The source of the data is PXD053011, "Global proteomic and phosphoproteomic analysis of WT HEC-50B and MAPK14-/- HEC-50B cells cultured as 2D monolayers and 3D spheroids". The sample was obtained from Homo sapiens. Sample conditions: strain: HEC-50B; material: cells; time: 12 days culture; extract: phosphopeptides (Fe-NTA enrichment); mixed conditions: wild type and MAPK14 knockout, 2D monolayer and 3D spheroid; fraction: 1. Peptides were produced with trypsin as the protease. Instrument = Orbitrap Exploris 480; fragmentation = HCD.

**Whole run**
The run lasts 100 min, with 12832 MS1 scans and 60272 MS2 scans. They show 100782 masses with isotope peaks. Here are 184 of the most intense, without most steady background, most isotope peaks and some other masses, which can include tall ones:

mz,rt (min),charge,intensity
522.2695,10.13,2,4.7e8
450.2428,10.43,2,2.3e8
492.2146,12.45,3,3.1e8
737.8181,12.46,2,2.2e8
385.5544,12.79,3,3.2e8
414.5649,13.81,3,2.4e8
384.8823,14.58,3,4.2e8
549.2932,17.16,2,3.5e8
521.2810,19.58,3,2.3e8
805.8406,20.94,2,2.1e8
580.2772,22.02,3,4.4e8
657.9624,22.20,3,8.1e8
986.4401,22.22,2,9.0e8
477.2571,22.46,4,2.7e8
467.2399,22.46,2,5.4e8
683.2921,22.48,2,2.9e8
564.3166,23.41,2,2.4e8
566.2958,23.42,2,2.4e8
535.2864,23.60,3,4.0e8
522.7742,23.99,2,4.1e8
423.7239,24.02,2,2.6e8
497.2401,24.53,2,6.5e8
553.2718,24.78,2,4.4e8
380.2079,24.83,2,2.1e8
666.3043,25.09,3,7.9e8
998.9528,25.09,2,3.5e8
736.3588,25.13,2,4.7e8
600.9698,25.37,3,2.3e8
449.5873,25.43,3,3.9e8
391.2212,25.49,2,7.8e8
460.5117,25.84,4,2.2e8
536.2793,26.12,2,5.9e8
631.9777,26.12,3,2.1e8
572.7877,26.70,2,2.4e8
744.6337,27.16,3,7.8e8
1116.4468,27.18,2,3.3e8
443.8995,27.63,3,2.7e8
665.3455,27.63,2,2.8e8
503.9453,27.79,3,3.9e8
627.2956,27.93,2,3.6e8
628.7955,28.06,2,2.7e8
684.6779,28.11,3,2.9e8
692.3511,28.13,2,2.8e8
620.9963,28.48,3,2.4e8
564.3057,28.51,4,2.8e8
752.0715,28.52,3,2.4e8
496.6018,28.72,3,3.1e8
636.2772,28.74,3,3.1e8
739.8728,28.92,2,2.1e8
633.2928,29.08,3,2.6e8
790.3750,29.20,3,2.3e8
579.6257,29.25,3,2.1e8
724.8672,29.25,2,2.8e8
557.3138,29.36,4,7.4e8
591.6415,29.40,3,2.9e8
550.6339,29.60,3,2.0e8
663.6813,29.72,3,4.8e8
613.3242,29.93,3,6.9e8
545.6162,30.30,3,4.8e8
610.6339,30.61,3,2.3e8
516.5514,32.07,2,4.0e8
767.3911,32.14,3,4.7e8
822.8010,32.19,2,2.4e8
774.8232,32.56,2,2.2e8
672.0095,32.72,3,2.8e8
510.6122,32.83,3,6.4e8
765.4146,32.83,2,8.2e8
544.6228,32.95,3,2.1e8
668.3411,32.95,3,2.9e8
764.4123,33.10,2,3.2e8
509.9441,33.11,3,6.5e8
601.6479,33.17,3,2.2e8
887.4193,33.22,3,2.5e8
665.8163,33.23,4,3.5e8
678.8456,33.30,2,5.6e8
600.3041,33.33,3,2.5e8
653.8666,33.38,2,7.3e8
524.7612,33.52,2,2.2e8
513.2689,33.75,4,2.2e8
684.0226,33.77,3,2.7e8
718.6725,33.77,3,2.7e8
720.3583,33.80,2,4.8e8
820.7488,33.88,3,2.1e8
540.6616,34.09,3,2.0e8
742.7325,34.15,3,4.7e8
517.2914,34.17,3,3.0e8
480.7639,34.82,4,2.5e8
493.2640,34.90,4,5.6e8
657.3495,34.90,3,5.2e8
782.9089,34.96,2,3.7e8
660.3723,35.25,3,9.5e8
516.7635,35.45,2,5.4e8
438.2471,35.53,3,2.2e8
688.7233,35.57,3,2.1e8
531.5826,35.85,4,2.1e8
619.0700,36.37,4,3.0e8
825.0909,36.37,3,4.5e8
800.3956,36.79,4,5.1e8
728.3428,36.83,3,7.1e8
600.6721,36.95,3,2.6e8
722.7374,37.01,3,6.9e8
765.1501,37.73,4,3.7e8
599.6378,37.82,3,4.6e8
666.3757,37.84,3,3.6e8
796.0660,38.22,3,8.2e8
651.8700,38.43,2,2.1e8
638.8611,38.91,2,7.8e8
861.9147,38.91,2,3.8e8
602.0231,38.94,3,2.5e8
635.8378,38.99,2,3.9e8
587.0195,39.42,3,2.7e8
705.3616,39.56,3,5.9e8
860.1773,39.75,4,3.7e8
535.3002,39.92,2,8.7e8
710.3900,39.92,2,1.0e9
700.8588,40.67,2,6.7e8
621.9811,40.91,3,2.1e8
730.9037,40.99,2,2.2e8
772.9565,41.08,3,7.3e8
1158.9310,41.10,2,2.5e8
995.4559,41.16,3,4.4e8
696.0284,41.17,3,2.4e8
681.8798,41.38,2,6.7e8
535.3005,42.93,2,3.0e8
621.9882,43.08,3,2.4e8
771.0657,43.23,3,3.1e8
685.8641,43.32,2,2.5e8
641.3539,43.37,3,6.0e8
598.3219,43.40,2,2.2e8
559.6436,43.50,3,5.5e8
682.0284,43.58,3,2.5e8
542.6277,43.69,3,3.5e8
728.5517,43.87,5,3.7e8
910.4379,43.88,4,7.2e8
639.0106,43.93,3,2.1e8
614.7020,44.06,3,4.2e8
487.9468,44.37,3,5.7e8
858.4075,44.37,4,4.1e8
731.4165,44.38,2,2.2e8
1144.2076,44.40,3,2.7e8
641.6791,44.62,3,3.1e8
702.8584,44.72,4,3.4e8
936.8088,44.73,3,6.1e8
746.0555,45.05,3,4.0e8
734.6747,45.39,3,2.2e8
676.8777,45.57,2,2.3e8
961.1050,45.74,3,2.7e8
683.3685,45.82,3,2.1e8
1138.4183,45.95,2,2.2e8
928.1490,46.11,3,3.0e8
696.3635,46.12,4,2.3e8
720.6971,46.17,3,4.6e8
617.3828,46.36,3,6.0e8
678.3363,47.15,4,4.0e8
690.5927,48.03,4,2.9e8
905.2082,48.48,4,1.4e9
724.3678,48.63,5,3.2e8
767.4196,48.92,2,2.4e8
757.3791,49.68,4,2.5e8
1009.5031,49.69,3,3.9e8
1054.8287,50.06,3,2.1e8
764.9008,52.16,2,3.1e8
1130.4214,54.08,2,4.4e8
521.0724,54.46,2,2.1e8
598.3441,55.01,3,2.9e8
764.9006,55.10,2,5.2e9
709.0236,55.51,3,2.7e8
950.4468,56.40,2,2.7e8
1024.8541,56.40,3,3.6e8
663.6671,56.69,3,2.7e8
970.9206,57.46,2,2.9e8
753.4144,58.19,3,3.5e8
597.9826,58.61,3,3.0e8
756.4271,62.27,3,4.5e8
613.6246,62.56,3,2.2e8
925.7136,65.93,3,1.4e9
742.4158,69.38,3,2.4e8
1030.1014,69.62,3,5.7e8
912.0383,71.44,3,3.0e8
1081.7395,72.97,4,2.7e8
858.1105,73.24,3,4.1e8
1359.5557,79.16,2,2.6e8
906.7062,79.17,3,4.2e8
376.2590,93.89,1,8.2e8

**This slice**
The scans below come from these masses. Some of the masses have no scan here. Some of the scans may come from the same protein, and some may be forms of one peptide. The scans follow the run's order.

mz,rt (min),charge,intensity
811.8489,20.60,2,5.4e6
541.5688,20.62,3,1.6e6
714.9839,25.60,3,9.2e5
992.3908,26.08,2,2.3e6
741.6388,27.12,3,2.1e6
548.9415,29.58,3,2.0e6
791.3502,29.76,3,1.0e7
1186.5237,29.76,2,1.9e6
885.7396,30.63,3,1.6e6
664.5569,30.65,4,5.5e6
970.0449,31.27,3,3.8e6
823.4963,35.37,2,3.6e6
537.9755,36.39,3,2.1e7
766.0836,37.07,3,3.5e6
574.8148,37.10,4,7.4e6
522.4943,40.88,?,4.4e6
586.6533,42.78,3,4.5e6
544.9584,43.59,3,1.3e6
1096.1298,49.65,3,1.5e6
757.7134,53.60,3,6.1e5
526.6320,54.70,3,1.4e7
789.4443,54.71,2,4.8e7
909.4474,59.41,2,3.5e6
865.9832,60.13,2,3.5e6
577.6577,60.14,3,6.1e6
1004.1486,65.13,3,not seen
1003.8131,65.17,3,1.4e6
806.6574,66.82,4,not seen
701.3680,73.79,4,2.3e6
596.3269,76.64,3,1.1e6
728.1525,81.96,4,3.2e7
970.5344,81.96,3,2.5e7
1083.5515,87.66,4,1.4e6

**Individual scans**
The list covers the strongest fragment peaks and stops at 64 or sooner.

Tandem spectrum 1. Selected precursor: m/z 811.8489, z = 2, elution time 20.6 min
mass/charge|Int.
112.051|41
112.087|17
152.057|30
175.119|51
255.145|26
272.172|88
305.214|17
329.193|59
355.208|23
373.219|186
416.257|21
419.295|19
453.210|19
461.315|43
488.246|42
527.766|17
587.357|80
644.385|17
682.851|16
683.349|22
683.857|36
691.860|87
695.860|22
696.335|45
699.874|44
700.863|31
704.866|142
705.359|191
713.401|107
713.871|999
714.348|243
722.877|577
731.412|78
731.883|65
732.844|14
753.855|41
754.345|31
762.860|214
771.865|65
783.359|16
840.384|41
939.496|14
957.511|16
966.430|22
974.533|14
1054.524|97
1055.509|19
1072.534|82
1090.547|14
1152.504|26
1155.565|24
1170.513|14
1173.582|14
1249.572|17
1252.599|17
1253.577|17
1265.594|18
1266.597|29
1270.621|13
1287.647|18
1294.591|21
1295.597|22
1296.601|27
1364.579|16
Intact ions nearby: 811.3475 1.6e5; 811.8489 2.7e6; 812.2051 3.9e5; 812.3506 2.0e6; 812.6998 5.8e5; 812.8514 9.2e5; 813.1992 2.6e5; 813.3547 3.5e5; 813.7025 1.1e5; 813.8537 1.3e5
Peptide call: [+304.2071]-RGS[+79.9663]GSPEDT[+79.9663]PR, probability 95%
Source protein: Dedicator of cytokinesis protein 6 (DOCK6, Q96HP0)
Peaks accounted for: 112.087: immonium R-NH3, 175.119: y1, 255.145: y2-NH3, 272.172: y2, 305.214: cleaved tag, 355.208: y3-H3PO4, 461.315: b1, 587.357: b3-H3PO4, 644.385: b4-H3PO4, 696.335: y6-H3PO4, 731.412: b5-H3PO4, 762.860: p-H3PO4²⁺, 783.359: y7-H3PO4, 840.384: y8-H3PO4, 957.511: b7-H3PO4, 1072.534: b8-H3PO4, 1152.504: b8-H2O, 1170.513: b8

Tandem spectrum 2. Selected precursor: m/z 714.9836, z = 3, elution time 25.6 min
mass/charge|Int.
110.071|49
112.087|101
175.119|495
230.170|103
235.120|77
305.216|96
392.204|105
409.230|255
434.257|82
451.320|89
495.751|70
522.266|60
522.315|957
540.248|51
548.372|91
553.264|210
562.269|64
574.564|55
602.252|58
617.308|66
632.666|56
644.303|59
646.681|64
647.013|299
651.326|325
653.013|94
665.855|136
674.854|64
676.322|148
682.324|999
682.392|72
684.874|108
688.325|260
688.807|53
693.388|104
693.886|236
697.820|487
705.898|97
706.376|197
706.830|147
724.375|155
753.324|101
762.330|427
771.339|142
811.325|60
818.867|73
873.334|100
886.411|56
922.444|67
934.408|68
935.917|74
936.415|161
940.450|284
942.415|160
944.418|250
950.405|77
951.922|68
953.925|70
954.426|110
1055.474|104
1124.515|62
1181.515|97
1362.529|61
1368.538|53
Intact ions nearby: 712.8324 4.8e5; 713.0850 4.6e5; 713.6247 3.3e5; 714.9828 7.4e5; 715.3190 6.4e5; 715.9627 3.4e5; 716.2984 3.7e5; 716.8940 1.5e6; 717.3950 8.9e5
Peptide call: [+304.2071]-GSSDGRGS[+79.9663]DSESDLPHR, probability 80% / [+304.2071]-GS[+79.9663]SDGRGSDSESDLPHR, probability 10% / [+304.2071]-GSS[+79.9663]DGRGSDSESDLPHR, probability 10%
Source protein: LIM and calponin homology domains-containing protein 1 (LIMCH1, Q9UPQ0)
Peaks accounted for under the best match: 110.071: immonium H, 112.087: immonium R-NH3, 175.119: y1, 235.120: PH internal, 305.216: cleaved tag, 392.204: y3-NH3, 409.230: y3, 495.751: b8-H3PO4²⁺, 522.315: y4, 553.264: b9-H3PO4²⁺, 602.252: b9²⁺, 651.326: b4, 682.324: p-H3PO4³⁺, 697.820: y13-H3PO4²⁺, 724.375: y6, 762.330: b13-H3PO4²⁺, 811.325: b13²⁺, 818.867: b14-H3PO4²⁺, 922.444: y8-H2O, 940.450: y8, 1055.474: y9, 1181.515: y11-H3PO4

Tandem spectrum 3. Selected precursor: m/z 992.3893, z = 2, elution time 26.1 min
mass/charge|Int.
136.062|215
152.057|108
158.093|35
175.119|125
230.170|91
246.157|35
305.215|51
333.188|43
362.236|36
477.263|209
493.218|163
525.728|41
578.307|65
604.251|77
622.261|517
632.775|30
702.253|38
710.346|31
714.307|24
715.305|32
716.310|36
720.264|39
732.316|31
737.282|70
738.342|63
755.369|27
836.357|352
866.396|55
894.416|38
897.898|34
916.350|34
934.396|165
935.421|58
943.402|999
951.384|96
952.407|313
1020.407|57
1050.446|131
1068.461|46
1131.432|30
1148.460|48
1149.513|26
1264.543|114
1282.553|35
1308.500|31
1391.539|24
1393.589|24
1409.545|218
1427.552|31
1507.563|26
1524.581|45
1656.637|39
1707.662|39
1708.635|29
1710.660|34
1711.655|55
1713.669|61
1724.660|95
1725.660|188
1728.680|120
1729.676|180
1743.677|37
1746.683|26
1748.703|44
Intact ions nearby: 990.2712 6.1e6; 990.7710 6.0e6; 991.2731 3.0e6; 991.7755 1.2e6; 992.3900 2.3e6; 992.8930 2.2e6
Peptide call: [+304.2071]-GDTC[+57.0215]QS[+79.9663]DVDEC[+57.0215]SAR, probability 99%
Source protein: Epidermal growth factor-like protein 7 (EGFL7, Q9UHF1)
Peaks accounted for: 158.093: y1-NH3, 175.119: y1, 246.157: y2, 305.215: cleaved tag, 333.188: y3, 362.236: b1, 477.263: b2, 493.218: y4, 578.307: b3, 604.251: y5-H2O, 622.261: y5, 710.346: a4, 720.264: y6-NH3, 737.282: y6, 738.342: b4, 836.357: y7, 866.396: b5, 935.421: b6-H3PO4, 943.402: p-H3PO4²⁺, 951.384: y8, 1020.407: y9-H3PO4, 1050.446: b7-H3PO4, 1148.460: y10-H3PO4, 1149.513: b8-H3PO4, 1264.543: b9-H3PO4, 1308.500: y11-H3PO4, 1393.589: b10-H3PO4, 1409.545: y12-H3PO4, 1524.581: y13-H3PO4

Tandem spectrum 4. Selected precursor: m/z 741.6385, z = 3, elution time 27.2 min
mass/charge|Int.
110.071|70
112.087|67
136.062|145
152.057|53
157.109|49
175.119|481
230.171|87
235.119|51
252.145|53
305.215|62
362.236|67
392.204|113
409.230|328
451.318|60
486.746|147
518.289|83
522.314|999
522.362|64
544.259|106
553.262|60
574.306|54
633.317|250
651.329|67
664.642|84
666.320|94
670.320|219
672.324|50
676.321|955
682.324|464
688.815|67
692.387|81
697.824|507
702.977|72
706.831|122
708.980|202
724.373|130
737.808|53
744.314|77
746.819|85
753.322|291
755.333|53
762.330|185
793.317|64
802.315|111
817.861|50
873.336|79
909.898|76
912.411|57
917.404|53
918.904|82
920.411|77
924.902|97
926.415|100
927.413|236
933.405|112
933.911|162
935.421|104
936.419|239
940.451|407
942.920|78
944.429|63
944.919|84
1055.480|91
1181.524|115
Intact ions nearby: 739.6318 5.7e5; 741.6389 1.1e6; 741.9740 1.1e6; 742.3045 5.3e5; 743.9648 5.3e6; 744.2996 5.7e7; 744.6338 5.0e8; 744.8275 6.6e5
Peptide call: [+304.2071]-GSS[+79.9663]DGRGS[+79.9663]DSESDLPHR, probability 65% / [+304.2071]-GS[+79.9663]SDGRGS[+79.9663]DSESDLPHR, probability 35%
Source protein: LIM and calponin homology domains-containing protein 1 (LIMCH1, Q9UPQ0)
Peaks accounted for under the best match: 110.071: immonium H, 112.087: immonium R-NH3, 157.109: y1-H2O, 175.119: y1, 235.119: PH internal, 305.215: cleaved tag, 362.236: b1, 392.204: y3-NH3, 409.230: y3, 518.289: b3-H3PO4, 522.314: y4, 633.317: b4-H3PO4, 697.824: y13-H3PO4²⁺, 708.980: p-H3PO4³⁺, 724.373: y6, 737.808: y13-H2O²⁺, 746.819: y13²⁺, 755.333: y14-H3PO4²⁺, 802.315: b13-H3PO4²⁺, 926.415: b6-H2O, 940.451: y8, 1055.480: y9, 1181.524: y11-H3PO4

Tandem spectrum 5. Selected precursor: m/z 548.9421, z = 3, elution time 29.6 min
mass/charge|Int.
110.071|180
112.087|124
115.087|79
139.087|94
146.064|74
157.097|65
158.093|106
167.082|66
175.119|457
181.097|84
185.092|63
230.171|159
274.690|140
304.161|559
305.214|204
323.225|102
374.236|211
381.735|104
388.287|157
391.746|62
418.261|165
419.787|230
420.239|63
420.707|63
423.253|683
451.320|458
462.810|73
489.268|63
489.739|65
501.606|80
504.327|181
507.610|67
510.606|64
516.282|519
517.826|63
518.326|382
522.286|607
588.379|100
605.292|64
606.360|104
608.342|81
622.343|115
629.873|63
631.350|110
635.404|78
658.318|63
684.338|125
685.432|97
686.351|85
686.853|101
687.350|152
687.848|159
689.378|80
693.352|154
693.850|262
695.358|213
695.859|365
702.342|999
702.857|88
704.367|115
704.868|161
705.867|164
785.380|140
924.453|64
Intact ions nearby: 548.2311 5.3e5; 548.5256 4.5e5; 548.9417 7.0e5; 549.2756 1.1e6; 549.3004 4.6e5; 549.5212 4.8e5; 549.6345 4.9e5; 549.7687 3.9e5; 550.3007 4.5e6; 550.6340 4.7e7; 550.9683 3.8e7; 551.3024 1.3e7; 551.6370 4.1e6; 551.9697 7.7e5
Peptide call: [+42.0106]-MK[+304.2071]RT[+79.9663]PTAEER, probability 99%
Source protein: Alpha-ketoglutarate-dependent dioxygenase FTO (FTO, Q9C0B1)
Peaks accounted for: 112.087: immonium R-NH3, 146.064: a1, 158.093: y1-NH3, 175.119: y1, 304.161: y2, 305.214: cleaved tag, 381.735: b3²⁺, 423.253: b4-H3PO4²⁺, 516.282: p-H3PO4³⁺, 605.292: y5, 606.360: b2, 622.343: b8-H3PO4²⁺, 684.338: y6-H2O, 702.342: y6, 785.380: y7-H3PO4

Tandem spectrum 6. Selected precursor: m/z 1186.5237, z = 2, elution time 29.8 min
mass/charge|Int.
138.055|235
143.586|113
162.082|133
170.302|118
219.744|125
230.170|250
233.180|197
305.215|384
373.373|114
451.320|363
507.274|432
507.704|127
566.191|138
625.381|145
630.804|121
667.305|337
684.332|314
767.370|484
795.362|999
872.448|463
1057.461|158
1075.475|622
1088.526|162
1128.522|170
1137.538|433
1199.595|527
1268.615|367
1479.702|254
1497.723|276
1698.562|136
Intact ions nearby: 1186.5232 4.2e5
Peptide call: [+304.2071]-SDC[+57.0215]QPNS[+79.9663]PTESC[+57.0215]SSK[+304.2071], probability 99%
Source protein: B-cell lymphoma 6 protein (BCL6, P41182)
Peaks accounted for: 305.215: cleaved tag, 451.320: y1, 507.274: b2, 625.381: y3, 667.305: b3, 767.370: a4, 795.362: b4, 872.448: y5, 1075.475: b7-H3PO4, 1137.538: p-H3PO4²⁺, 1199.595: y8, 1268.615: y9-H3PO4, 1479.702: y11-H3PO4

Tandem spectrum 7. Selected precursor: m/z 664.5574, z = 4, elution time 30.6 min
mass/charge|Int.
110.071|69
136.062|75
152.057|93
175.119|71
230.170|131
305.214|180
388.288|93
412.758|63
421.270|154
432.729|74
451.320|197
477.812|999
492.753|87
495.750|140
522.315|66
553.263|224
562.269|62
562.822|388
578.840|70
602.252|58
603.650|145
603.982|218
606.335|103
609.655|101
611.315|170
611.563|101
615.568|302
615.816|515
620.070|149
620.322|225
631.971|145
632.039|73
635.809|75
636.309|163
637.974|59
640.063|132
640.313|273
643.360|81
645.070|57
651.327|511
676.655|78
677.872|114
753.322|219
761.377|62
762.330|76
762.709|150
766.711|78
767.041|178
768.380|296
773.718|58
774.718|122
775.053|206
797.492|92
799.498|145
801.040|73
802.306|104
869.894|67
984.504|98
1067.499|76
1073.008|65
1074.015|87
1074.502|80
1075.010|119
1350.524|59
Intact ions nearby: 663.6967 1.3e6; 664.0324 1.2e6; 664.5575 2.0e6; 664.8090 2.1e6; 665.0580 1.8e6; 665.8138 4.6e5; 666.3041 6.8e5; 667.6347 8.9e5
Peptide call: [+304.2071]-GSSDGRGS[+79.9663]DS[+79.9663]ESDLPHRK[+304.2071], probability 95%
Source protein: LIM and calponin homology domains-containing protein 1 (LIMCH1, Q9UPQ0)
Peaks accounted for: 110.071: immonium H, 305.214: cleaved tag, 412.758: y4-NH3²⁺, 421.270: y4²⁺, 432.729: b6²⁺, 451.320: y1, 477.812: y5²⁺, 495.750: b8-H3PO4²⁺, 553.263: b9-H3PO4²⁺, 578.840: y7²⁺, 602.252: b9²⁺, 640.063: p-H3PO4⁴⁺, 640.313: p-H3PO4⁴⁺+i, 643.360: y8²⁺, 651.327: b4, 677.872: y9-H3PO4²⁺, 802.306: b13-H3PO4²⁺

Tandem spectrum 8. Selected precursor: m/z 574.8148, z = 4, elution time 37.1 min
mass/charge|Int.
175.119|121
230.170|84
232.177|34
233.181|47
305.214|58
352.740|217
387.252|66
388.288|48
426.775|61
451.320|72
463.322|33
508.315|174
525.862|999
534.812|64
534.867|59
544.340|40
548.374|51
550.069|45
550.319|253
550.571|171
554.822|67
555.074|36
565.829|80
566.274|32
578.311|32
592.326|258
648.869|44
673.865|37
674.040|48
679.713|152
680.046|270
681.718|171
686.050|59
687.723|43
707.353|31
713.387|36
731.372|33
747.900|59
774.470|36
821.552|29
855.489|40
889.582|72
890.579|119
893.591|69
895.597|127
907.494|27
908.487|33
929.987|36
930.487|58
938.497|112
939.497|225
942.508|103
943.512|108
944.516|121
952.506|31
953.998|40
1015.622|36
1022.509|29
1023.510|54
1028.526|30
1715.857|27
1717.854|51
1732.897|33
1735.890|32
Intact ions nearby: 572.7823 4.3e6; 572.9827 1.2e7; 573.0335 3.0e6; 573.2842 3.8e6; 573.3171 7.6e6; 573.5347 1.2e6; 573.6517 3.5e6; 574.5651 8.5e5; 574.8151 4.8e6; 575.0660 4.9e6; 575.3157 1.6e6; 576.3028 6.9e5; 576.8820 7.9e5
Peptide call: [+304.2071]-K[+304.2071]DTDDIES[+79.9663]PK[+304.2071]R, probability 99%
Source protein: LIM and calponin homology domains-containing protein 1 (LIMCH1, Q9UPQ0)
Peaks accounted for: 175.119: y1, 305.214: cleaved tag, 352.740: y3²⁺, 387.252: y4-H3PO4²⁺, 426.775: b2²⁺, 508.315: y6-H3PO4²⁺, 534.812: b4²⁺, 550.319: p-H3PO4⁴⁺, 550.571: p-H3PO4⁴⁺+i, 565.829: y7-H3PO4²⁺, 592.326: b5²⁺, 648.869: b6²⁺, 673.865: y9-H3PO4²⁺, 713.387: b7²⁺, 731.372: y10-H3PO4²⁺, 747.900: b8-H3PO4²⁺, 1015.622: y6-H3PO4

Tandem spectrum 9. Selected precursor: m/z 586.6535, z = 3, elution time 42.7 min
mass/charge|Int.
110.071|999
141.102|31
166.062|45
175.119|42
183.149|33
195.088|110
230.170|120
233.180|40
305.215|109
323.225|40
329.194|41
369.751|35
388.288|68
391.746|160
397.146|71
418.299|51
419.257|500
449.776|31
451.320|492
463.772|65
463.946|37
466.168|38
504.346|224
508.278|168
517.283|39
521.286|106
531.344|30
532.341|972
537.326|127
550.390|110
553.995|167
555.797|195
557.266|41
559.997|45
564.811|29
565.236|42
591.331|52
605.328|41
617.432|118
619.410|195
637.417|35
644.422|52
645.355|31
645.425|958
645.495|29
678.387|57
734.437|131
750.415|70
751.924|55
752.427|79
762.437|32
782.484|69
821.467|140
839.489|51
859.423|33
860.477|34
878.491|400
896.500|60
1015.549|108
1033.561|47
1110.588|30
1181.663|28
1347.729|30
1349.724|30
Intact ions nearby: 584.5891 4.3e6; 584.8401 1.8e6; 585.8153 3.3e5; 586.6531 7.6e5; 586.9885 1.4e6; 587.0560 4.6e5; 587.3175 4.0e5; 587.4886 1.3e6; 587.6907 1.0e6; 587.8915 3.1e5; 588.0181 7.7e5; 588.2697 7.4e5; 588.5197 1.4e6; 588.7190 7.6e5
Peptide call: [+304.2071]-NIIHGSDS[+79.9663]VK[+304.2071], probability 98%
Source protein: Putative nucleoside diphosphate kinase (NME2P1, O60361) (or a close relative)
Peaks accounted for: 110.071: immonium H, 195.088: HG internal, 305.215: cleaved tag, 391.746: b4²⁺, 397.146: HGSD internal, 419.257: b1, 451.320: y1, 463.772: b6²⁺, 504.346: a2, 508.278: y7-H3PO4²⁺, 521.286: b7²⁺, 532.341: b2, 550.390: y2, 553.995: p-H3PO4³⁺, 555.797: b8-H3PO4²⁺, 557.266: y7²⁺, 605.328: b9-H3PO4²⁺, 617.432: a3, 619.410: y3-H3PO4, 645.425: b3, 734.437: y4-H3PO4, 782.484: b4, 821.467: y5-H3PO4, 878.491: y6-H3PO4, 1015.549: y7-H3PO4, 1110.588: b8-H3PO4

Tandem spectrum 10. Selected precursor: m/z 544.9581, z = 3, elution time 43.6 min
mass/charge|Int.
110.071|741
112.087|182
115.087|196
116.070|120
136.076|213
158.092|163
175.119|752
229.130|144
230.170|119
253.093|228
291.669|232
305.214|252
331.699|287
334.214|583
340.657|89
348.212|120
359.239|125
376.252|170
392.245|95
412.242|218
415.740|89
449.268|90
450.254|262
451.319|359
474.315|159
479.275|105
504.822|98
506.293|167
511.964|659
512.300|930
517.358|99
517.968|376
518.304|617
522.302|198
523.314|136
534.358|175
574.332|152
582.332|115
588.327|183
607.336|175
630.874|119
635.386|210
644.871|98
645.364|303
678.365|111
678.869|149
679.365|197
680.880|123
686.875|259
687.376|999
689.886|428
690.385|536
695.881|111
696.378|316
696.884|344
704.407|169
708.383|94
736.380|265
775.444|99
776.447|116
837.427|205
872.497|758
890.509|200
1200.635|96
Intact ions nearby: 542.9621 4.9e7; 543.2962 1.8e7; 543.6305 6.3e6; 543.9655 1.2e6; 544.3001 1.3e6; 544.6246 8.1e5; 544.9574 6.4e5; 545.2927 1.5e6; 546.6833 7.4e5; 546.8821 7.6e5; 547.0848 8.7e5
Peptide call: [+304.2071]-GSGRPAS[+79.9663]LYLAR selected as M+1, probability 99%
Source protein: Dedicator of cytokinesis protein 6 (DOCK6, Q96HP0)
Peaks accounted for: 112.087: immonium R-NH3, 136.076: immonium Y, 158.092: y1-NH3, 175.119: y1, 229.130: y2-NH3, 305.214: cleaved tag, 331.699: b4²⁺, 359.239: y3, 415.740: b6²⁺, 449.268: b2, 450.254: b7-H3PO4²⁺, 506.293: b3, 511.964: p-H3PO4³⁺, 512.300: p-H3PO4³⁺+i, 522.302: y4, 588.327: b9-H3PO4²⁺, 635.386: y5, 644.871: b10-H3PO4²⁺, 645.364: b4-NH3, 704.407: y6-H3PO4, 775.444: y7-H3PO4, 776.447: y7-H3PO4+i, 872.497: y8-H3PO4

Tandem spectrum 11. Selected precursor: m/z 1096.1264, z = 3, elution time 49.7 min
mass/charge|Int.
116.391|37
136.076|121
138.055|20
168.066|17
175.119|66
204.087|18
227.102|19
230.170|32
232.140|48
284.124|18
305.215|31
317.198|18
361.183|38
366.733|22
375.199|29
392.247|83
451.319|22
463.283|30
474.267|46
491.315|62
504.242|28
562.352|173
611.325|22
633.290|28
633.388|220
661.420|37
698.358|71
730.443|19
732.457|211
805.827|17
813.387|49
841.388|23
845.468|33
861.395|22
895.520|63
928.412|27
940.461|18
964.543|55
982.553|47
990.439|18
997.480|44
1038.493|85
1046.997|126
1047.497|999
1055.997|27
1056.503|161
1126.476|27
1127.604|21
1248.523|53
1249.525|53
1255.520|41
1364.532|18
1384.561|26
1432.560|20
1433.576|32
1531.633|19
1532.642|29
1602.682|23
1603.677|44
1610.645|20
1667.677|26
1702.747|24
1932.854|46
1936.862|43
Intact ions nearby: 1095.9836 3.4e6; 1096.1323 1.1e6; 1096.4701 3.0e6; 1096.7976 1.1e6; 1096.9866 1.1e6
Peptide call: [+304.2071]-SAVAVYSYSC[+57.0215]EGPEEES[+79.9663]EDDSHLEGR, probability 99%
Source protein: Alpha-ketoglutarate-dependent dioxygenase FTO (FTO, Q9C0B1)
Peaks accounted for: 136.076: immonium Y, 175.119: y1, 232.140: y2, 284.124: EGP internal, 305.215: cleaved tag, 361.183: y3, 392.247: b1, 463.283: b2, 474.267: y4, 562.352: b3, 611.325: y5, 633.388: b4, 698.358: y6, 732.457: b5, 805.827: y14-H3PO4²⁺, 813.387: y7, 895.520: b6, 928.412: y8, 964.543: b7-H2O, 982.553: b7, 1126.476: y10-H3PO4, 1127.604: b8-H2O, 1255.520: y11-H3PO4, 1384.561: y12-H3PO4, 1610.645: y14-H3PO4, 1667.677: y15-H3PO4

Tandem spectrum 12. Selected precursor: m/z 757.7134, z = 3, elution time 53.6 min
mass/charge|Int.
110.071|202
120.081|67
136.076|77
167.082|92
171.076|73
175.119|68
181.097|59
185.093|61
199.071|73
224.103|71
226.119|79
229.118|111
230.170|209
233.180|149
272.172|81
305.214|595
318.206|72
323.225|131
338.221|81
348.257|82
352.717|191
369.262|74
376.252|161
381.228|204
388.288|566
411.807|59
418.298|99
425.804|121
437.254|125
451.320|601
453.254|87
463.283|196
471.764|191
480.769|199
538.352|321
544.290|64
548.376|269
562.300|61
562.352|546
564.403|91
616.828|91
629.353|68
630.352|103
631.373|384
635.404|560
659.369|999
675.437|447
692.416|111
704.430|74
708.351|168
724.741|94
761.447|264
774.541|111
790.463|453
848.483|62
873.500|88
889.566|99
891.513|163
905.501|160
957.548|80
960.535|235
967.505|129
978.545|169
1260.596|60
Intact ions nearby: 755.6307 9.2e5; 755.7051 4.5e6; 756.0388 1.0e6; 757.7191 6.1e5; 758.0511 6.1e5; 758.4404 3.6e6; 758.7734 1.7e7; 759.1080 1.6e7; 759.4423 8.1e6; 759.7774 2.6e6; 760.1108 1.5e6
Peptide call: [+304.2071]-ASVLDTSMSAGSGS[+79.9663]PSK[+304.2071] selected as M+1, probability 99%
Source protein: LIM and calponin homology domains-containing protein 1 (LIMCH1, Q9UPQ0)
Peaks accounted for: 167.082: PS-H2O internal, 185.093: PS internal, 229.118: LD internal, 305.214: cleaved tag, 318.206: y3²⁺, 348.257: a1, 352.717: y4-H3PO4²⁺, 376.252: b1, 381.228: y5-H3PO4²⁺, 451.320: y1, 453.254: y7-H3PO4²⁺, 463.283: b2, 538.352: y2, 562.352: b3, 635.404: y3, 675.437: b4, 704.430: y4-H3PO4, 761.447: y5-H3PO4, 790.463: b5, 848.483: y6-H3PO4, 873.500: b6-H2O, 891.513: b6, 905.501: y7-H3PO4, 960.535: b7-H2O, 978.545: b7

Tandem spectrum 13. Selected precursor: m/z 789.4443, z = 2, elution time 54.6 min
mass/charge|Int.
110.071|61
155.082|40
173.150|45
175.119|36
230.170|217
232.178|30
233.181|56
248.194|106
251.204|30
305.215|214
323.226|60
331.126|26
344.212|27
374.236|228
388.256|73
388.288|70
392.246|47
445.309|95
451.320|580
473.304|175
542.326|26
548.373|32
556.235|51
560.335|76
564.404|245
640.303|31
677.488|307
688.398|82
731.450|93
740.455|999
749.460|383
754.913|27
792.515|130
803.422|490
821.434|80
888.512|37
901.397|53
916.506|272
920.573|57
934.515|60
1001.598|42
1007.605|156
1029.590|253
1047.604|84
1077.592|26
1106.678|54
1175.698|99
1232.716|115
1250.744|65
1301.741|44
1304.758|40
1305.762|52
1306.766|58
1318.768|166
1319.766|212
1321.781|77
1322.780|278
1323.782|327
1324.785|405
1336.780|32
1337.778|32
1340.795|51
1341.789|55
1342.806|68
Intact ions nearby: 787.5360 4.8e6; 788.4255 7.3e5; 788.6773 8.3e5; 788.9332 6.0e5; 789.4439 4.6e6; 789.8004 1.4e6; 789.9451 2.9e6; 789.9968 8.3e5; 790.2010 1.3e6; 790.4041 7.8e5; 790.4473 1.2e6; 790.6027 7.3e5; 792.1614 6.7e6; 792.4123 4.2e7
Peptide call: [+304.2071]-S[+79.9663]VSQDLIK[+304.2071], probability 99%
Source protein: LIM and calponin homology domains-containing protein 1 (LIMCH1, Q9UPQ0)
Peaks accounted for: 305.215: cleaved tag, 331.126: SQD internal, 451.320: y1, 473.304: b2-H3PO4, 560.335: b3-H3PO4, 564.404: y2, 640.303: b3-H2O, 677.488: y3, 688.398: b4-H3PO4, 740.455: p-H3PO4²⁺, 792.515: y4, 803.422: b5-H3PO4, 901.397: b5, 916.506: b6-H3PO4, 920.573: y5, 1007.605: y6, 1029.590: b7-H3PO4, 1106.678: y7

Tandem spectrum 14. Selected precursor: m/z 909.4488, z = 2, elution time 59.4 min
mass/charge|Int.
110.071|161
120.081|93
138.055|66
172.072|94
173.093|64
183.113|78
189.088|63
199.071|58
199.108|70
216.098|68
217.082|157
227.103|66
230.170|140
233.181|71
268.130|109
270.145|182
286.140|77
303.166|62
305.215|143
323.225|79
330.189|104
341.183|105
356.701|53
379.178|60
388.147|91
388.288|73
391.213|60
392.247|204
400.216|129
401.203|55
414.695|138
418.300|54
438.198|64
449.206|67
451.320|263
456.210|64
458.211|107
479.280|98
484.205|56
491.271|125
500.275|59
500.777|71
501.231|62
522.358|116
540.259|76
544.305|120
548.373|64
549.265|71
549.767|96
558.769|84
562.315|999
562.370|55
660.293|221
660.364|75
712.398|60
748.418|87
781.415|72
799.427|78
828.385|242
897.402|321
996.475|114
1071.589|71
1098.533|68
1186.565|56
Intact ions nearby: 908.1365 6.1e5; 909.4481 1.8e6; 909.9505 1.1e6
Peptide call: [+304.2071]-SST[+79.9663]PASVTAIDTNGL, probability 85%
Source protein: Protein CBFA2T2 (CBFA2T2, O43439)
Peaks accounted for: 286.140: y3-NH3, 303.166: y3, 305.215: cleaved tag, 388.147: DTNG internal, 392.247: b1, 401.203: TAID internal, 479.280: b2, 501.231: y5-H2O, 562.315: b3-H3PO4, 660.293: b3, 828.385: b5, 897.402: b6-H2O, 996.475: b7-H2O, 1186.565: b9

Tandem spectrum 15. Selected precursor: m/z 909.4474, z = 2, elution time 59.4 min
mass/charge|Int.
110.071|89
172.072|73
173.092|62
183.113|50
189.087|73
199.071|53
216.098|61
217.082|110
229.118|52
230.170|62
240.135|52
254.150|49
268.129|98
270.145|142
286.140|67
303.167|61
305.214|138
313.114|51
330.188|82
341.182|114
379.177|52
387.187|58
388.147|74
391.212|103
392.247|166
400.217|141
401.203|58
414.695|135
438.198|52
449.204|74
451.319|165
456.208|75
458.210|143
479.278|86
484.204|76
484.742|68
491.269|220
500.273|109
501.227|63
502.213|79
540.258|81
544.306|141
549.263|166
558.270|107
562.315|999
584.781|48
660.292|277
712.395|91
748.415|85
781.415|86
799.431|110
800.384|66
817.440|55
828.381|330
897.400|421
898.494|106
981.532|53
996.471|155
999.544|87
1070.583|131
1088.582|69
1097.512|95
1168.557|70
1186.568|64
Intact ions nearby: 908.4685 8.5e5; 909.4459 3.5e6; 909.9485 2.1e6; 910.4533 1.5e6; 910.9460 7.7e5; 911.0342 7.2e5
Same precursor as scan 14 and at about the same time. The peaks in common include scan 14's b1, b2, b3, b5, b9 and y3.
Peptide call: [+304.2071]-SST[+79.9663]PASVTAIDTNGL, probability 95%
Source protein: Protein CBFA2T2 (CBFA2T2, O43439)
Peaks accounted for: 172.072: NG internal, 173.092: TA internal, 189.087: DT-CO internal, 199.071: DT-H2O internal, 216.098: TN internal, 217.082: DT internal, 229.118: ID internal, 286.140: y3-NH3, 303.167: y3, 305.214: cleaved tag, 387.187: y4-NH3, 388.147: DTNG internal, 392.247: b1, 401.203: TAID internal, 479.278: b2, 501.227: y5-H2O, 502.213: y5-NH3, 562.315: b3-H3PO4, 660.292: b3, 800.384: a5, 817.440: b6-H3PO4, 828.381: b5, 897.400: b6-H2O, 996.471: b7-H2O, 1088.582: b9-H3PO4, 1097.512: b8-H2O, 1168.557: b9-H2O, 1186.568: b9

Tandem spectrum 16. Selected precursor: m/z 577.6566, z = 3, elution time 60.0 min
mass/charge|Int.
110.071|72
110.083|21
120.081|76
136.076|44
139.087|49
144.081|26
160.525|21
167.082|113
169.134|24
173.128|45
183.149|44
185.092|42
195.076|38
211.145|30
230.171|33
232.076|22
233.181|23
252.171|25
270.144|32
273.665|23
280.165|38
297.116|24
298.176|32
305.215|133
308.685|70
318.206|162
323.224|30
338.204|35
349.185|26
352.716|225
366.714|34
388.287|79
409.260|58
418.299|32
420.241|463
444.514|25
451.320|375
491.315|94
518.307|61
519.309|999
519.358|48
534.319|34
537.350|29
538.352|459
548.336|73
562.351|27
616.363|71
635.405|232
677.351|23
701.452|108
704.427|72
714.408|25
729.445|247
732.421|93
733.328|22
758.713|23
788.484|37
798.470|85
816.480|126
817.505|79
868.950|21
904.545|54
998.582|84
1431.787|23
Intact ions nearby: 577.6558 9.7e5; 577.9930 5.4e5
Peptide call: [+304.2071]-DVPLSLS[+79.9663]PSK[+304.2071], probability 99%
Source protein: Leucine-rich repeat and WD repeat-containing protein 1 (LRWD1, Q9UFC0)
Peaks accounted for: 167.082: PS-H2O internal, 183.149: PL-CO internal, 185.092: PS internal, 211.145: PL internal, 280.165: PLS-H2O internal, 298.176: PLS internal, 305.215: cleaved tag, 318.206: y3²⁺, 352.716: y4-H3PO4²⁺, 409.260: y5-H3PO4²⁺, 420.241: b1, 451.320: y1, 491.315: a2, 519.309: b2, 538.352: y2, 616.363: b3, 635.405: y3, 701.452: a4, 704.427: y4-H3PO4, 729.445: b4, 788.484: a5, 798.470: b5-H2O, 816.480: b5, 817.505: y5-H3PO4, 904.545: y6-H3PO4, 998.582: b7-H3PO4

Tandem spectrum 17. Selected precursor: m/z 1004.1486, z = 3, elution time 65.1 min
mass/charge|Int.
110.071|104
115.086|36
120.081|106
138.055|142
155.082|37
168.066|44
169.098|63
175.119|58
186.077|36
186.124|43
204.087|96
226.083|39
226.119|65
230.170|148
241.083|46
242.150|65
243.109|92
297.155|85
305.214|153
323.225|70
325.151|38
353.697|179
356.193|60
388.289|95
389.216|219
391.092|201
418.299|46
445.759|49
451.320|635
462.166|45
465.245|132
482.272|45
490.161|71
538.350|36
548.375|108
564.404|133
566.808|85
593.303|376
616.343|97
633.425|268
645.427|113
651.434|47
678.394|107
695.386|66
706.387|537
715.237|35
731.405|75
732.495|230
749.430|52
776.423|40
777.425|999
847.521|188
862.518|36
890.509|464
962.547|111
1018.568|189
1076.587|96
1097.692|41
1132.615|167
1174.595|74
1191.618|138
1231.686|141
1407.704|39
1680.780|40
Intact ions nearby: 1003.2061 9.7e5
Peptide call: [+304.2071]-C[+57.0215]QLALQNVC[+57.0215]DDVDNDDVS[+79.9663]LK[+304.2071] selected as M+1, probability 99%
Source protein: Alpha-ketoglutarate-dependent dioxygenase FTO (FTO, Q9C0B1)
Peaks accounted for: 242.150: QL internal, 243.109: QN internal, 305.214: cleaved tag, 356.193: LQN internal, 391.092: C[+57.0215]DD internal, 451.320: y1, 465.245: b1, 490.161: VC[+57.0215]DD internal, 564.404: y2, 593.303: b2, 633.425: y3-H3PO4, 678.394: a3, 706.387: b3, 731.405: y3, 732.495: y4-H3PO4, 749.430: a4, 777.425: b4, 847.521: y5-H3PO4, 862.518: a5, 890.509: b5, 962.547: y6-H3PO4, 1018.568: b6, 1076.587: y7-H3PO4, 1132.615: b7, 1191.618: y8-H3PO4, 1231.686: b8, 1680.780: y12-H3PO4

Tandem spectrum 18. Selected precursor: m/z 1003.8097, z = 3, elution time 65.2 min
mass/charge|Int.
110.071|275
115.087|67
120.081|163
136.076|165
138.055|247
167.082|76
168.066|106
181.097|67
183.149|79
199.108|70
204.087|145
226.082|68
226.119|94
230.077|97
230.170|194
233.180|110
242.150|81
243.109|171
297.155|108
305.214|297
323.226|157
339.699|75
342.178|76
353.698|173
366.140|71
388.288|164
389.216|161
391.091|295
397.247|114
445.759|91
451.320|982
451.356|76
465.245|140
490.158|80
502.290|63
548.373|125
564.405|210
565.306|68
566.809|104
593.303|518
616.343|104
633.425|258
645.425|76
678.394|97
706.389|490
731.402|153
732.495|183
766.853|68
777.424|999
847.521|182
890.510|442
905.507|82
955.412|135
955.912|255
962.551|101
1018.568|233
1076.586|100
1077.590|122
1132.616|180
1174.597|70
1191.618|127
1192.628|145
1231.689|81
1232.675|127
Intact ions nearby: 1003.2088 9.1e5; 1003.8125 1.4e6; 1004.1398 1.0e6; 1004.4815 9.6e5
Peptide call: [+304.2071]-C[+57.0215]QLALQNVC[+57.0215]DDVDNDDVS[+79.9663]LK[+304.2071], probability 99%
Source protein: Alpha-ketoglutarate-dependent dioxygenase FTO (FTO, Q9C0B1)
Peaks accounted for: 230.077: DN internal, 242.150: QL internal, 243.109: QN internal, 305.214: cleaved tag, 342.178: QNV internal, 391.091: C[+57.0215]DD internal, 451.320: y1, 465.245: b1, 490.158: VC[+57.0215]DD internal, 564.405: y2, 565.306: a2, 593.303: b2, 633.425: y3-H3PO4, 678.394: a3, 706.389: b3, 731.402: y3, 732.495: y4-H3PO4, 777.424: b4, 847.521: y5-H3PO4, 890.510: b5, 962.551: y6-H3PO4, 1018.568: b6, 1076.586: y7-H3PO4, 1077.590: y7-H3PO4+i, 1132.616: b7, 1191.618: y8-H3PO4, 1192.628: y8-H3PO4+i, 1231.689: b8

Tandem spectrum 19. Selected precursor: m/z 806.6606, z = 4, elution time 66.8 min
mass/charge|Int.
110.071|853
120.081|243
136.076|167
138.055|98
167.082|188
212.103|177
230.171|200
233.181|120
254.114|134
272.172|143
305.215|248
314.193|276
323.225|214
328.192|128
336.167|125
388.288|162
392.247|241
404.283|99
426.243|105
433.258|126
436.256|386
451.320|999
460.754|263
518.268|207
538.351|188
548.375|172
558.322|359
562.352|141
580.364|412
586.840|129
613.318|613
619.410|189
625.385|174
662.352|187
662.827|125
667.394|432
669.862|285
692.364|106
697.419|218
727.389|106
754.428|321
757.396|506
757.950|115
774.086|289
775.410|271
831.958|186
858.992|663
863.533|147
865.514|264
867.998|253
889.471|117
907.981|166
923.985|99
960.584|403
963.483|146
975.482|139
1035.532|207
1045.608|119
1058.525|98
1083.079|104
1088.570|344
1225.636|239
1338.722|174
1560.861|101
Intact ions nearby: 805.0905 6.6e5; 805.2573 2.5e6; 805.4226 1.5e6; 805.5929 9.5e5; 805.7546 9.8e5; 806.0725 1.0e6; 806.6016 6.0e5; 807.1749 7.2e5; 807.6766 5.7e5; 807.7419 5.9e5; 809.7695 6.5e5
Peptide call: [+304.2071]-MPEANQLHLPNLNSQVDS[+79.9663]PSSEK[+304.2071], probability 90%
Source protein: LIM and calponin homology domains-containing protein 1 (LIMCH1, Q9UPQ0)
Peaks accounted for: 110.071: immonium H, 212.103: PN internal, 305.215: cleaved tag, 426.243: y5²⁺, 436.256: b1, 451.320: y1, 460.754: y6-H3PO4²⁺, 518.268: y7-H3PO4²⁺, 562.352: y2-H2O, 580.364: y2, 613.318: b8²⁺, 662.352: b3, 667.394: y3, 669.862: b9²⁺, 754.428: y4, 775.410: b11²⁺, 831.958: b12²⁺, 923.985: b14-NH3²⁺, 975.482: b6, 1035.532: y7-H3PO4, 1088.570: b7, 1225.636: b8, 1338.722: b9

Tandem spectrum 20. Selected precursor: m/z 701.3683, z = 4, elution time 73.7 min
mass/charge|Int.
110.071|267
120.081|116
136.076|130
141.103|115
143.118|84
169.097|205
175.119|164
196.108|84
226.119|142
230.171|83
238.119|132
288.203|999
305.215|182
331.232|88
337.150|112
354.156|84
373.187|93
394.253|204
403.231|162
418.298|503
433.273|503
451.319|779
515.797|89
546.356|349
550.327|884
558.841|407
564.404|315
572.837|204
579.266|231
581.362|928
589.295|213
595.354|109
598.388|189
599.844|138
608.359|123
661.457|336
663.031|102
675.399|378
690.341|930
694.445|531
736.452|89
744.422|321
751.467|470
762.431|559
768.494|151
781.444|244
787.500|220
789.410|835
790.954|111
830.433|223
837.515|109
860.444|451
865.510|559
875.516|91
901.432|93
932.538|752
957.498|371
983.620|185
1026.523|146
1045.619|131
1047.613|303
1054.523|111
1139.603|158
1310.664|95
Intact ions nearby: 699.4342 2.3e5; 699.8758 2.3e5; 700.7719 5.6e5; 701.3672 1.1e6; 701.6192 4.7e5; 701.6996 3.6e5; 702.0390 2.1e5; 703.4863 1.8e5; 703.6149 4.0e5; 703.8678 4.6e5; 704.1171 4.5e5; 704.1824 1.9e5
Peptide call: [+304.2071]-QLESIGIPQFHS[+79.9663]PVGS[+79.9663]PLK[+304.2071], probability 99%
Source protein: Mitogen-activated protein kinase 6 (MAPK6, Q16659)
Peaks accounted for: 110.071: immonium H, 120.081: immonium F, 305.215: cleaved tag, 331.232: y3²⁺, 373.187: PQF internal, 394.253: y5-H3PO4²⁺, 433.273: b1, 451.319: y1, 546.356: b2, 564.404: y2, 661.457: y3, 675.399: b3, 744.422: b4-H2O, 762.431: b4, 787.500: y5-H3PO4, 830.433: y12-H3PO4²⁺, 875.516: b5, 932.538: b6, 983.620: y7-H3PO4, 1045.619: b7

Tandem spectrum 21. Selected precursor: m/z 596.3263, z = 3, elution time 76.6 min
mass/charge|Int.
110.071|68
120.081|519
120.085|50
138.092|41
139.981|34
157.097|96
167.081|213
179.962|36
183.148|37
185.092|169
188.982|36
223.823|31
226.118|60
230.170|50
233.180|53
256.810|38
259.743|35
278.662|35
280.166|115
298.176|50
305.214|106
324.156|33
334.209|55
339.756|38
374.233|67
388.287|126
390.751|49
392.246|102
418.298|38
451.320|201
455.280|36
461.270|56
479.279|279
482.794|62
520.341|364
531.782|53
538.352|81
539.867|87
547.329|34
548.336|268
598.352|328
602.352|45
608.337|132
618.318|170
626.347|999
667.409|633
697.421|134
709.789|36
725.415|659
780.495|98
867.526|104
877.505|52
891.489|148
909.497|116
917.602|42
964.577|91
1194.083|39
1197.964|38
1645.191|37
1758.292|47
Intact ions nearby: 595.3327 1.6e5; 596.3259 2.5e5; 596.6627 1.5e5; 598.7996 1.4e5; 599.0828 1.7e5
Peptide call: [+304.2071]-SSFVPSLFS[+79.9663]K[+304.2071], probability 99%
Source protein: Caspase-7 (CASP7, P55210)
Peaks accounted for: 120.081: immonium F, 157.097: PS-CO internal, 167.081: PS-H2O internal, 185.092: PS internal, 280.166: PSL-H2O internal, 298.176: PSL internal, 305.214: cleaved tag, 334.209: y3-H3PO4²⁺, 390.751: y4-H3PO4²⁺, 392.246: b1, 451.320: y1, 461.270: b2-H2O, 479.279: b2, 482.794: y6-H3PO4²⁺, 520.341: y2-H3PO4, 531.782: y6²⁺, 598.352: a3, 608.337: b3-H2O, 618.318: y2, 626.347: b3, 667.409: y3-H3PO4, 697.421: a4, 725.415: b4, 780.495: y4-H3PO4, 867.526: y5-H3PO4, 891.489: b6-H2O, 909.497: b6, 964.577: y6-H3PO4

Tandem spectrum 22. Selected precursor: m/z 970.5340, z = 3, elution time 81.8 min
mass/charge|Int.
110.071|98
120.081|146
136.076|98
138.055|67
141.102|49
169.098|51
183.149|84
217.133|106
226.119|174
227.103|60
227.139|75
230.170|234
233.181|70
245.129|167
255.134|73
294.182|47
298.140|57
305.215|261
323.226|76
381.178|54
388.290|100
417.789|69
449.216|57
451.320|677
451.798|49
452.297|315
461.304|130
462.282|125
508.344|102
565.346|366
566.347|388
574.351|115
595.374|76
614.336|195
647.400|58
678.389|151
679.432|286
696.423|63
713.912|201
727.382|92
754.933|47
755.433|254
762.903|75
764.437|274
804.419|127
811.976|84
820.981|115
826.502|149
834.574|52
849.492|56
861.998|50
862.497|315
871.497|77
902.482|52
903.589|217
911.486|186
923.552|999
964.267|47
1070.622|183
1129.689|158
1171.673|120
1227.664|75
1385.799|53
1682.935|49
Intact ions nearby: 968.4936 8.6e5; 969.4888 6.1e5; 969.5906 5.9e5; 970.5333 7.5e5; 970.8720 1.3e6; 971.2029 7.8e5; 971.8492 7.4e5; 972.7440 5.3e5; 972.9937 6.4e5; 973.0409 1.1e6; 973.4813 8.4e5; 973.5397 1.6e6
Peptide call: [+304.2071]-PK[+304.2071]S[+79.9663]PEPEATLTFPFLDK[+304.2071], probability 99%
Source protein: LIM and calponin homology domains-containing protein 1 (LIMCH1, Q9UPQ0)
Peaks accounted for: 120.081: immonium F, 217.133: FP-CO internal, 227.103: PE internal, 245.129: FP internal, 298.140: PEA internal, 305.215: cleaved tag, 417.789: b2²⁺, 451.320: y1, 452.297: b3-H3PO4²⁺, 462.282: y5²⁺, 565.346: b5-H3PO4²⁺, 566.347: y2, 614.336: b5²⁺, 678.389: b7-H3PO4²⁺, 679.432: y3, 713.912: b8-H3PO4²⁺, 727.382: b7²⁺, 762.903: b8²⁺, 764.437: b9-H3PO4²⁺, 804.419: b9-H2O²⁺, 820.981: b10-H3PO4²⁺, 826.502: y4, 834.574: b2, 871.497: b11-H3PO4²⁺, 903.589: b3-H3PO4, 911.486: b11-H2O²⁺, 923.552: y5, 1070.622: y6, 1129.689: b5-H3PO4, 1171.673: y7, 1227.664: b5, 1385.799: y9, 1682.935: y12

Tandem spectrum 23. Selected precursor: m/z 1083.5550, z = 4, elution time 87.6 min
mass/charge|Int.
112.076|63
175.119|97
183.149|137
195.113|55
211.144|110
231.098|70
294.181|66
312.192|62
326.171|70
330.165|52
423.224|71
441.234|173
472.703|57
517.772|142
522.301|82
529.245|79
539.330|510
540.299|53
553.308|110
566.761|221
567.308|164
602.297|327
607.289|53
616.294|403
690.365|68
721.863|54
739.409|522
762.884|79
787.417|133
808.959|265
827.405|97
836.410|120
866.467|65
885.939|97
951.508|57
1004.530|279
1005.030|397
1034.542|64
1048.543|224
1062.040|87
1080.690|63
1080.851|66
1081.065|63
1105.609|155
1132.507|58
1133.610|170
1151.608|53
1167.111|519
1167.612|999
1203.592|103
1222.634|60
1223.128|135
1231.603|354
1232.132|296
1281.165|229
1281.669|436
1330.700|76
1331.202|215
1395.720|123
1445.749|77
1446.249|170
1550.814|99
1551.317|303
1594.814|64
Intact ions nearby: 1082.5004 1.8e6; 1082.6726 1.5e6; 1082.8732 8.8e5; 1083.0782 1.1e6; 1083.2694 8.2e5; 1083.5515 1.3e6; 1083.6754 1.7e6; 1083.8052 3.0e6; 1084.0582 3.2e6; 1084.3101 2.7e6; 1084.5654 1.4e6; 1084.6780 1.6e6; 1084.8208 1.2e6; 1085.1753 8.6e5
Peptide call: [+304.2071]-RC[+57.0215]S[+79.9663]SSLGVPLTEVVEPLDFEDVLLSRPPDAEPGPLR, probability 30% / [+304.2071]-RC[+57.0215]SSS[+79.9663]LGVPLTEVVEPLDFEDVLLSRPPDAEPGPLR, probability 30% / [+304.2071]-RC[+57.0215]SS[+79.9663]SLGVPLTEVVEPLDFEDVLLSRPPDAEPGPLR, probability 30%
Source protein: Dedicator of cytokinesis protein 6 (DOCK6, Q96HP0)
Peaks accounted for under the best match: 175.119: y1, 183.149: PL-CO internal, 195.113: PP internal, 211.144: PL internal, 231.098: TE internal, 294.181: PLT-H2O internal, 312.192: PLT internal, 326.171: VEP internal, 330.165: TEV internal, 441.234: PLTE internal, 472.703: b5-H2O²⁺, 517.772: b7-H3PO4²⁺, 522.301: y5-NH3, 529.245: b6-H2O²⁺, 539.330: y5, 566.761: b7²⁺, 567.308: b8-H3PO4²⁺, 607.289: b8-H2O²⁺, 616.294: b8²⁺, 690.365: b3-H3PO4, 739.409: y7, 762.884: b11-H2O²⁺, 787.417: b12-H3PO4²⁺, 808.959: y15²⁺, 827.405: b12-H2O²⁺, 836.410: b12²⁺, 866.467: y16²⁺, 885.939: b13²⁺, 1004.530: y18²⁺, 1005.030: y18²⁺+i, 1034.542: b7-H3PO4, 1048.543: y10, 1062.040: y19²⁺, 1132.507: b7, 1133.610: b8-H3PO4, 1167.111: y21²⁺, 1167.612: y21²⁺+i, 1222.634: y22-H2O²⁺, 1223.128: y22-NH3²⁺, 1281.165: y23²⁺, 1281.669: y23²⁺+i, 1330.700: y24²⁺, 1331.202: y24²⁺+i, 1445.749: y26²⁺, 1446.249: y26²⁺+i, 1550.814: y28²⁺, 1551.317: y28²⁺+i

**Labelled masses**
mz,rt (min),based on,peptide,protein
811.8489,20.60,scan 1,[+304.2071]-RGS[+79.9663]GSPEDT[+79.9663]PR,DOCK6
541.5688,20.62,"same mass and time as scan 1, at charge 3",[+304.2071]-RGS[+79.9663]GSPEDT[+79.9663]PR,DOCK6
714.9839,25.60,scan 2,[+304.2071]-GSSDGRGS[+79.9663]DSESDLPHR (site uncertain),LIMCH1
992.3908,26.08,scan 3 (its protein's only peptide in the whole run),[+304.2071]-GDTC[+57.0215]QS[+79.9663]DVDEC[+57.0215]SAR,EGFL7 (rests on one peptide)
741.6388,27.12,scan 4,[+304.2071]-GSS[+79.9663]DGRGS[+79.9663]DSESDLPHR (site uncertain),LIMCH1
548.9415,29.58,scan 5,[+42.0106]-MK[+304.2071]RT[+79.9663]PTAEER,FTO
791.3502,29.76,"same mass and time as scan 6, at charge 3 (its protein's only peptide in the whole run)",[+304.2071]-SDC[+57.0215]QPNS[+79.9663]PTESC[+57.0215]SSK[+304.2071],BCL6 (rests on one peptide)
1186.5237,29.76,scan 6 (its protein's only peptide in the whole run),[+304.2071]-SDC[+57.0215]QPNS[+79.9663]PTESC[+57.0215]SSK[+304.2071],BCL6 (rests on one peptide)
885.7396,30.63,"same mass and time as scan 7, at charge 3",[+304.2071]-GSSDGRGS[+79.9663]DS[+79.9663]ESDLPHRK[+304.2071],LIMCH1
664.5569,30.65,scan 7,[+304.2071]-GSSDGRGS[+79.9663]DS[+79.9663]ESDLPHRK[+304.2071],LIMCH1
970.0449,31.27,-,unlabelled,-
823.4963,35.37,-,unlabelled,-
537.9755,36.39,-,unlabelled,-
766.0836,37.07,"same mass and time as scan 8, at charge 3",[+304.2071]-K[+304.2071]DTDDIES[+79.9663]PK[+304.2071]R,LIMCH1
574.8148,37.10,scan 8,[+304.2071]-K[+304.2071]DTDDIES[+79.9663]PK[+304.2071]R,LIMCH1
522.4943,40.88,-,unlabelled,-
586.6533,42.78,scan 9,[+304.2071]-NIIHGSDS[+79.9663]VK[+304.2071],NME2P1 (or a close relative)
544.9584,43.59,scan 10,[+304.2071]-GSGRPAS[+79.9663]LYLAR selected as M+1,DOCK6
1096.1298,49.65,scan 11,[+304.2071]-SAVAVYSYSC[+57.0215]EGPEEES[+79.9663]EDDSHLEGR,FTO
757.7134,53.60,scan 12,[+304.2071]-ASVLDTSMSAGSGS[+79.9663]PSK[+304.2071] selected as M+1,LIMCH1
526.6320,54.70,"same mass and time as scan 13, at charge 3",[+304.2071]-S[+79.9663]VSQDLIK[+304.2071],LIMCH1
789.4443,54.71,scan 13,[+304.2071]-S[+79.9663]VSQDLIK[+304.2071],LIMCH1
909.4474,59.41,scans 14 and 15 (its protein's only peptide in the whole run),[+304.2071]-SST[+79.9663]PASVTAIDTNGL,CBFA2T2 (rests on one peptide)
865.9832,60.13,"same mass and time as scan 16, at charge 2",[+304.2071]-DVPLSLS[+79.9663]PSK[+304.2071],LRWD1
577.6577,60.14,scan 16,[+304.2071]-DVPLSLS[+79.9663]PSK[+304.2071],LRWD1
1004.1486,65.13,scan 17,[+304.2071]-C[+57.0215]QLALQNVC[+57.0215]DDVDNDDVS[+79.9663]LK[+304.2071] selected as M+1,FTO
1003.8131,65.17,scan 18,[+304.2071]-C[+57.0215]QLALQNVC[+57.0215]DDVDNDDVS[+79.9663]LK[+304.2071],FTO
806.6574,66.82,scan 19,[+304.2071]-MPEANQLHLPNLNSQVDS[+79.9663]PSSEK[+304.2071],LIMCH1
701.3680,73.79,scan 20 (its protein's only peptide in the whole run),[+304.2071]-QLESIGIPQFHS[+79.9663]PVGS[+79.9663]PLK[+304.2071],MAPK6 (rests on one peptide)
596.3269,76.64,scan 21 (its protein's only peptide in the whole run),[+304.2071]-SSFVPSLFS[+79.9663]K[+304.2071],CASP7 (rests on one peptide)
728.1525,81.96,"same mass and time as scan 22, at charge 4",[+304.2071]-PK[+304.2071]S[+79.9663]PEPEATLTFPFLDK[+304.2071],LIMCH1
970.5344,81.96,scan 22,[+304.2071]-PK[+304.2071]S[+79.9663]PEPEATLTFPFLDK[+304.2071],LIMCH1
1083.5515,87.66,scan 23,[+304.2071]-RC[+57.0215]S[+79.9663]SSLGVPLTEVVEPLDFEDVLLSRPPDAEPGPLR (site uncertain),DOCK6

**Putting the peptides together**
- Scans 1, 10 and 23: 3 peptides of Dedicator of cytokinesis protein 6 (DOCK6, Q96HP0). These scans cover residues 38-73, 174-184 and 866-877 of its 2047 residues.
- Scans 2, 4, 7, 8, 12, 13, 19 and 22: 7 peptides of LIM and calponin homology domains-containing protein 1 (LIMCH1, Q9UPQ0). These scans cover residues 162-172, 224-241, 377-384, 510-526 and 716-755 of its 1083 residues.
- Scans 5, 11, 17 and 18: 3 peptides of Alpha-ketoglutarate-dependent dioxygenase FTO (FTO, Q9C0B1). These scans cover residues 1-10, 240-265 and 338-357 of its 505 residues.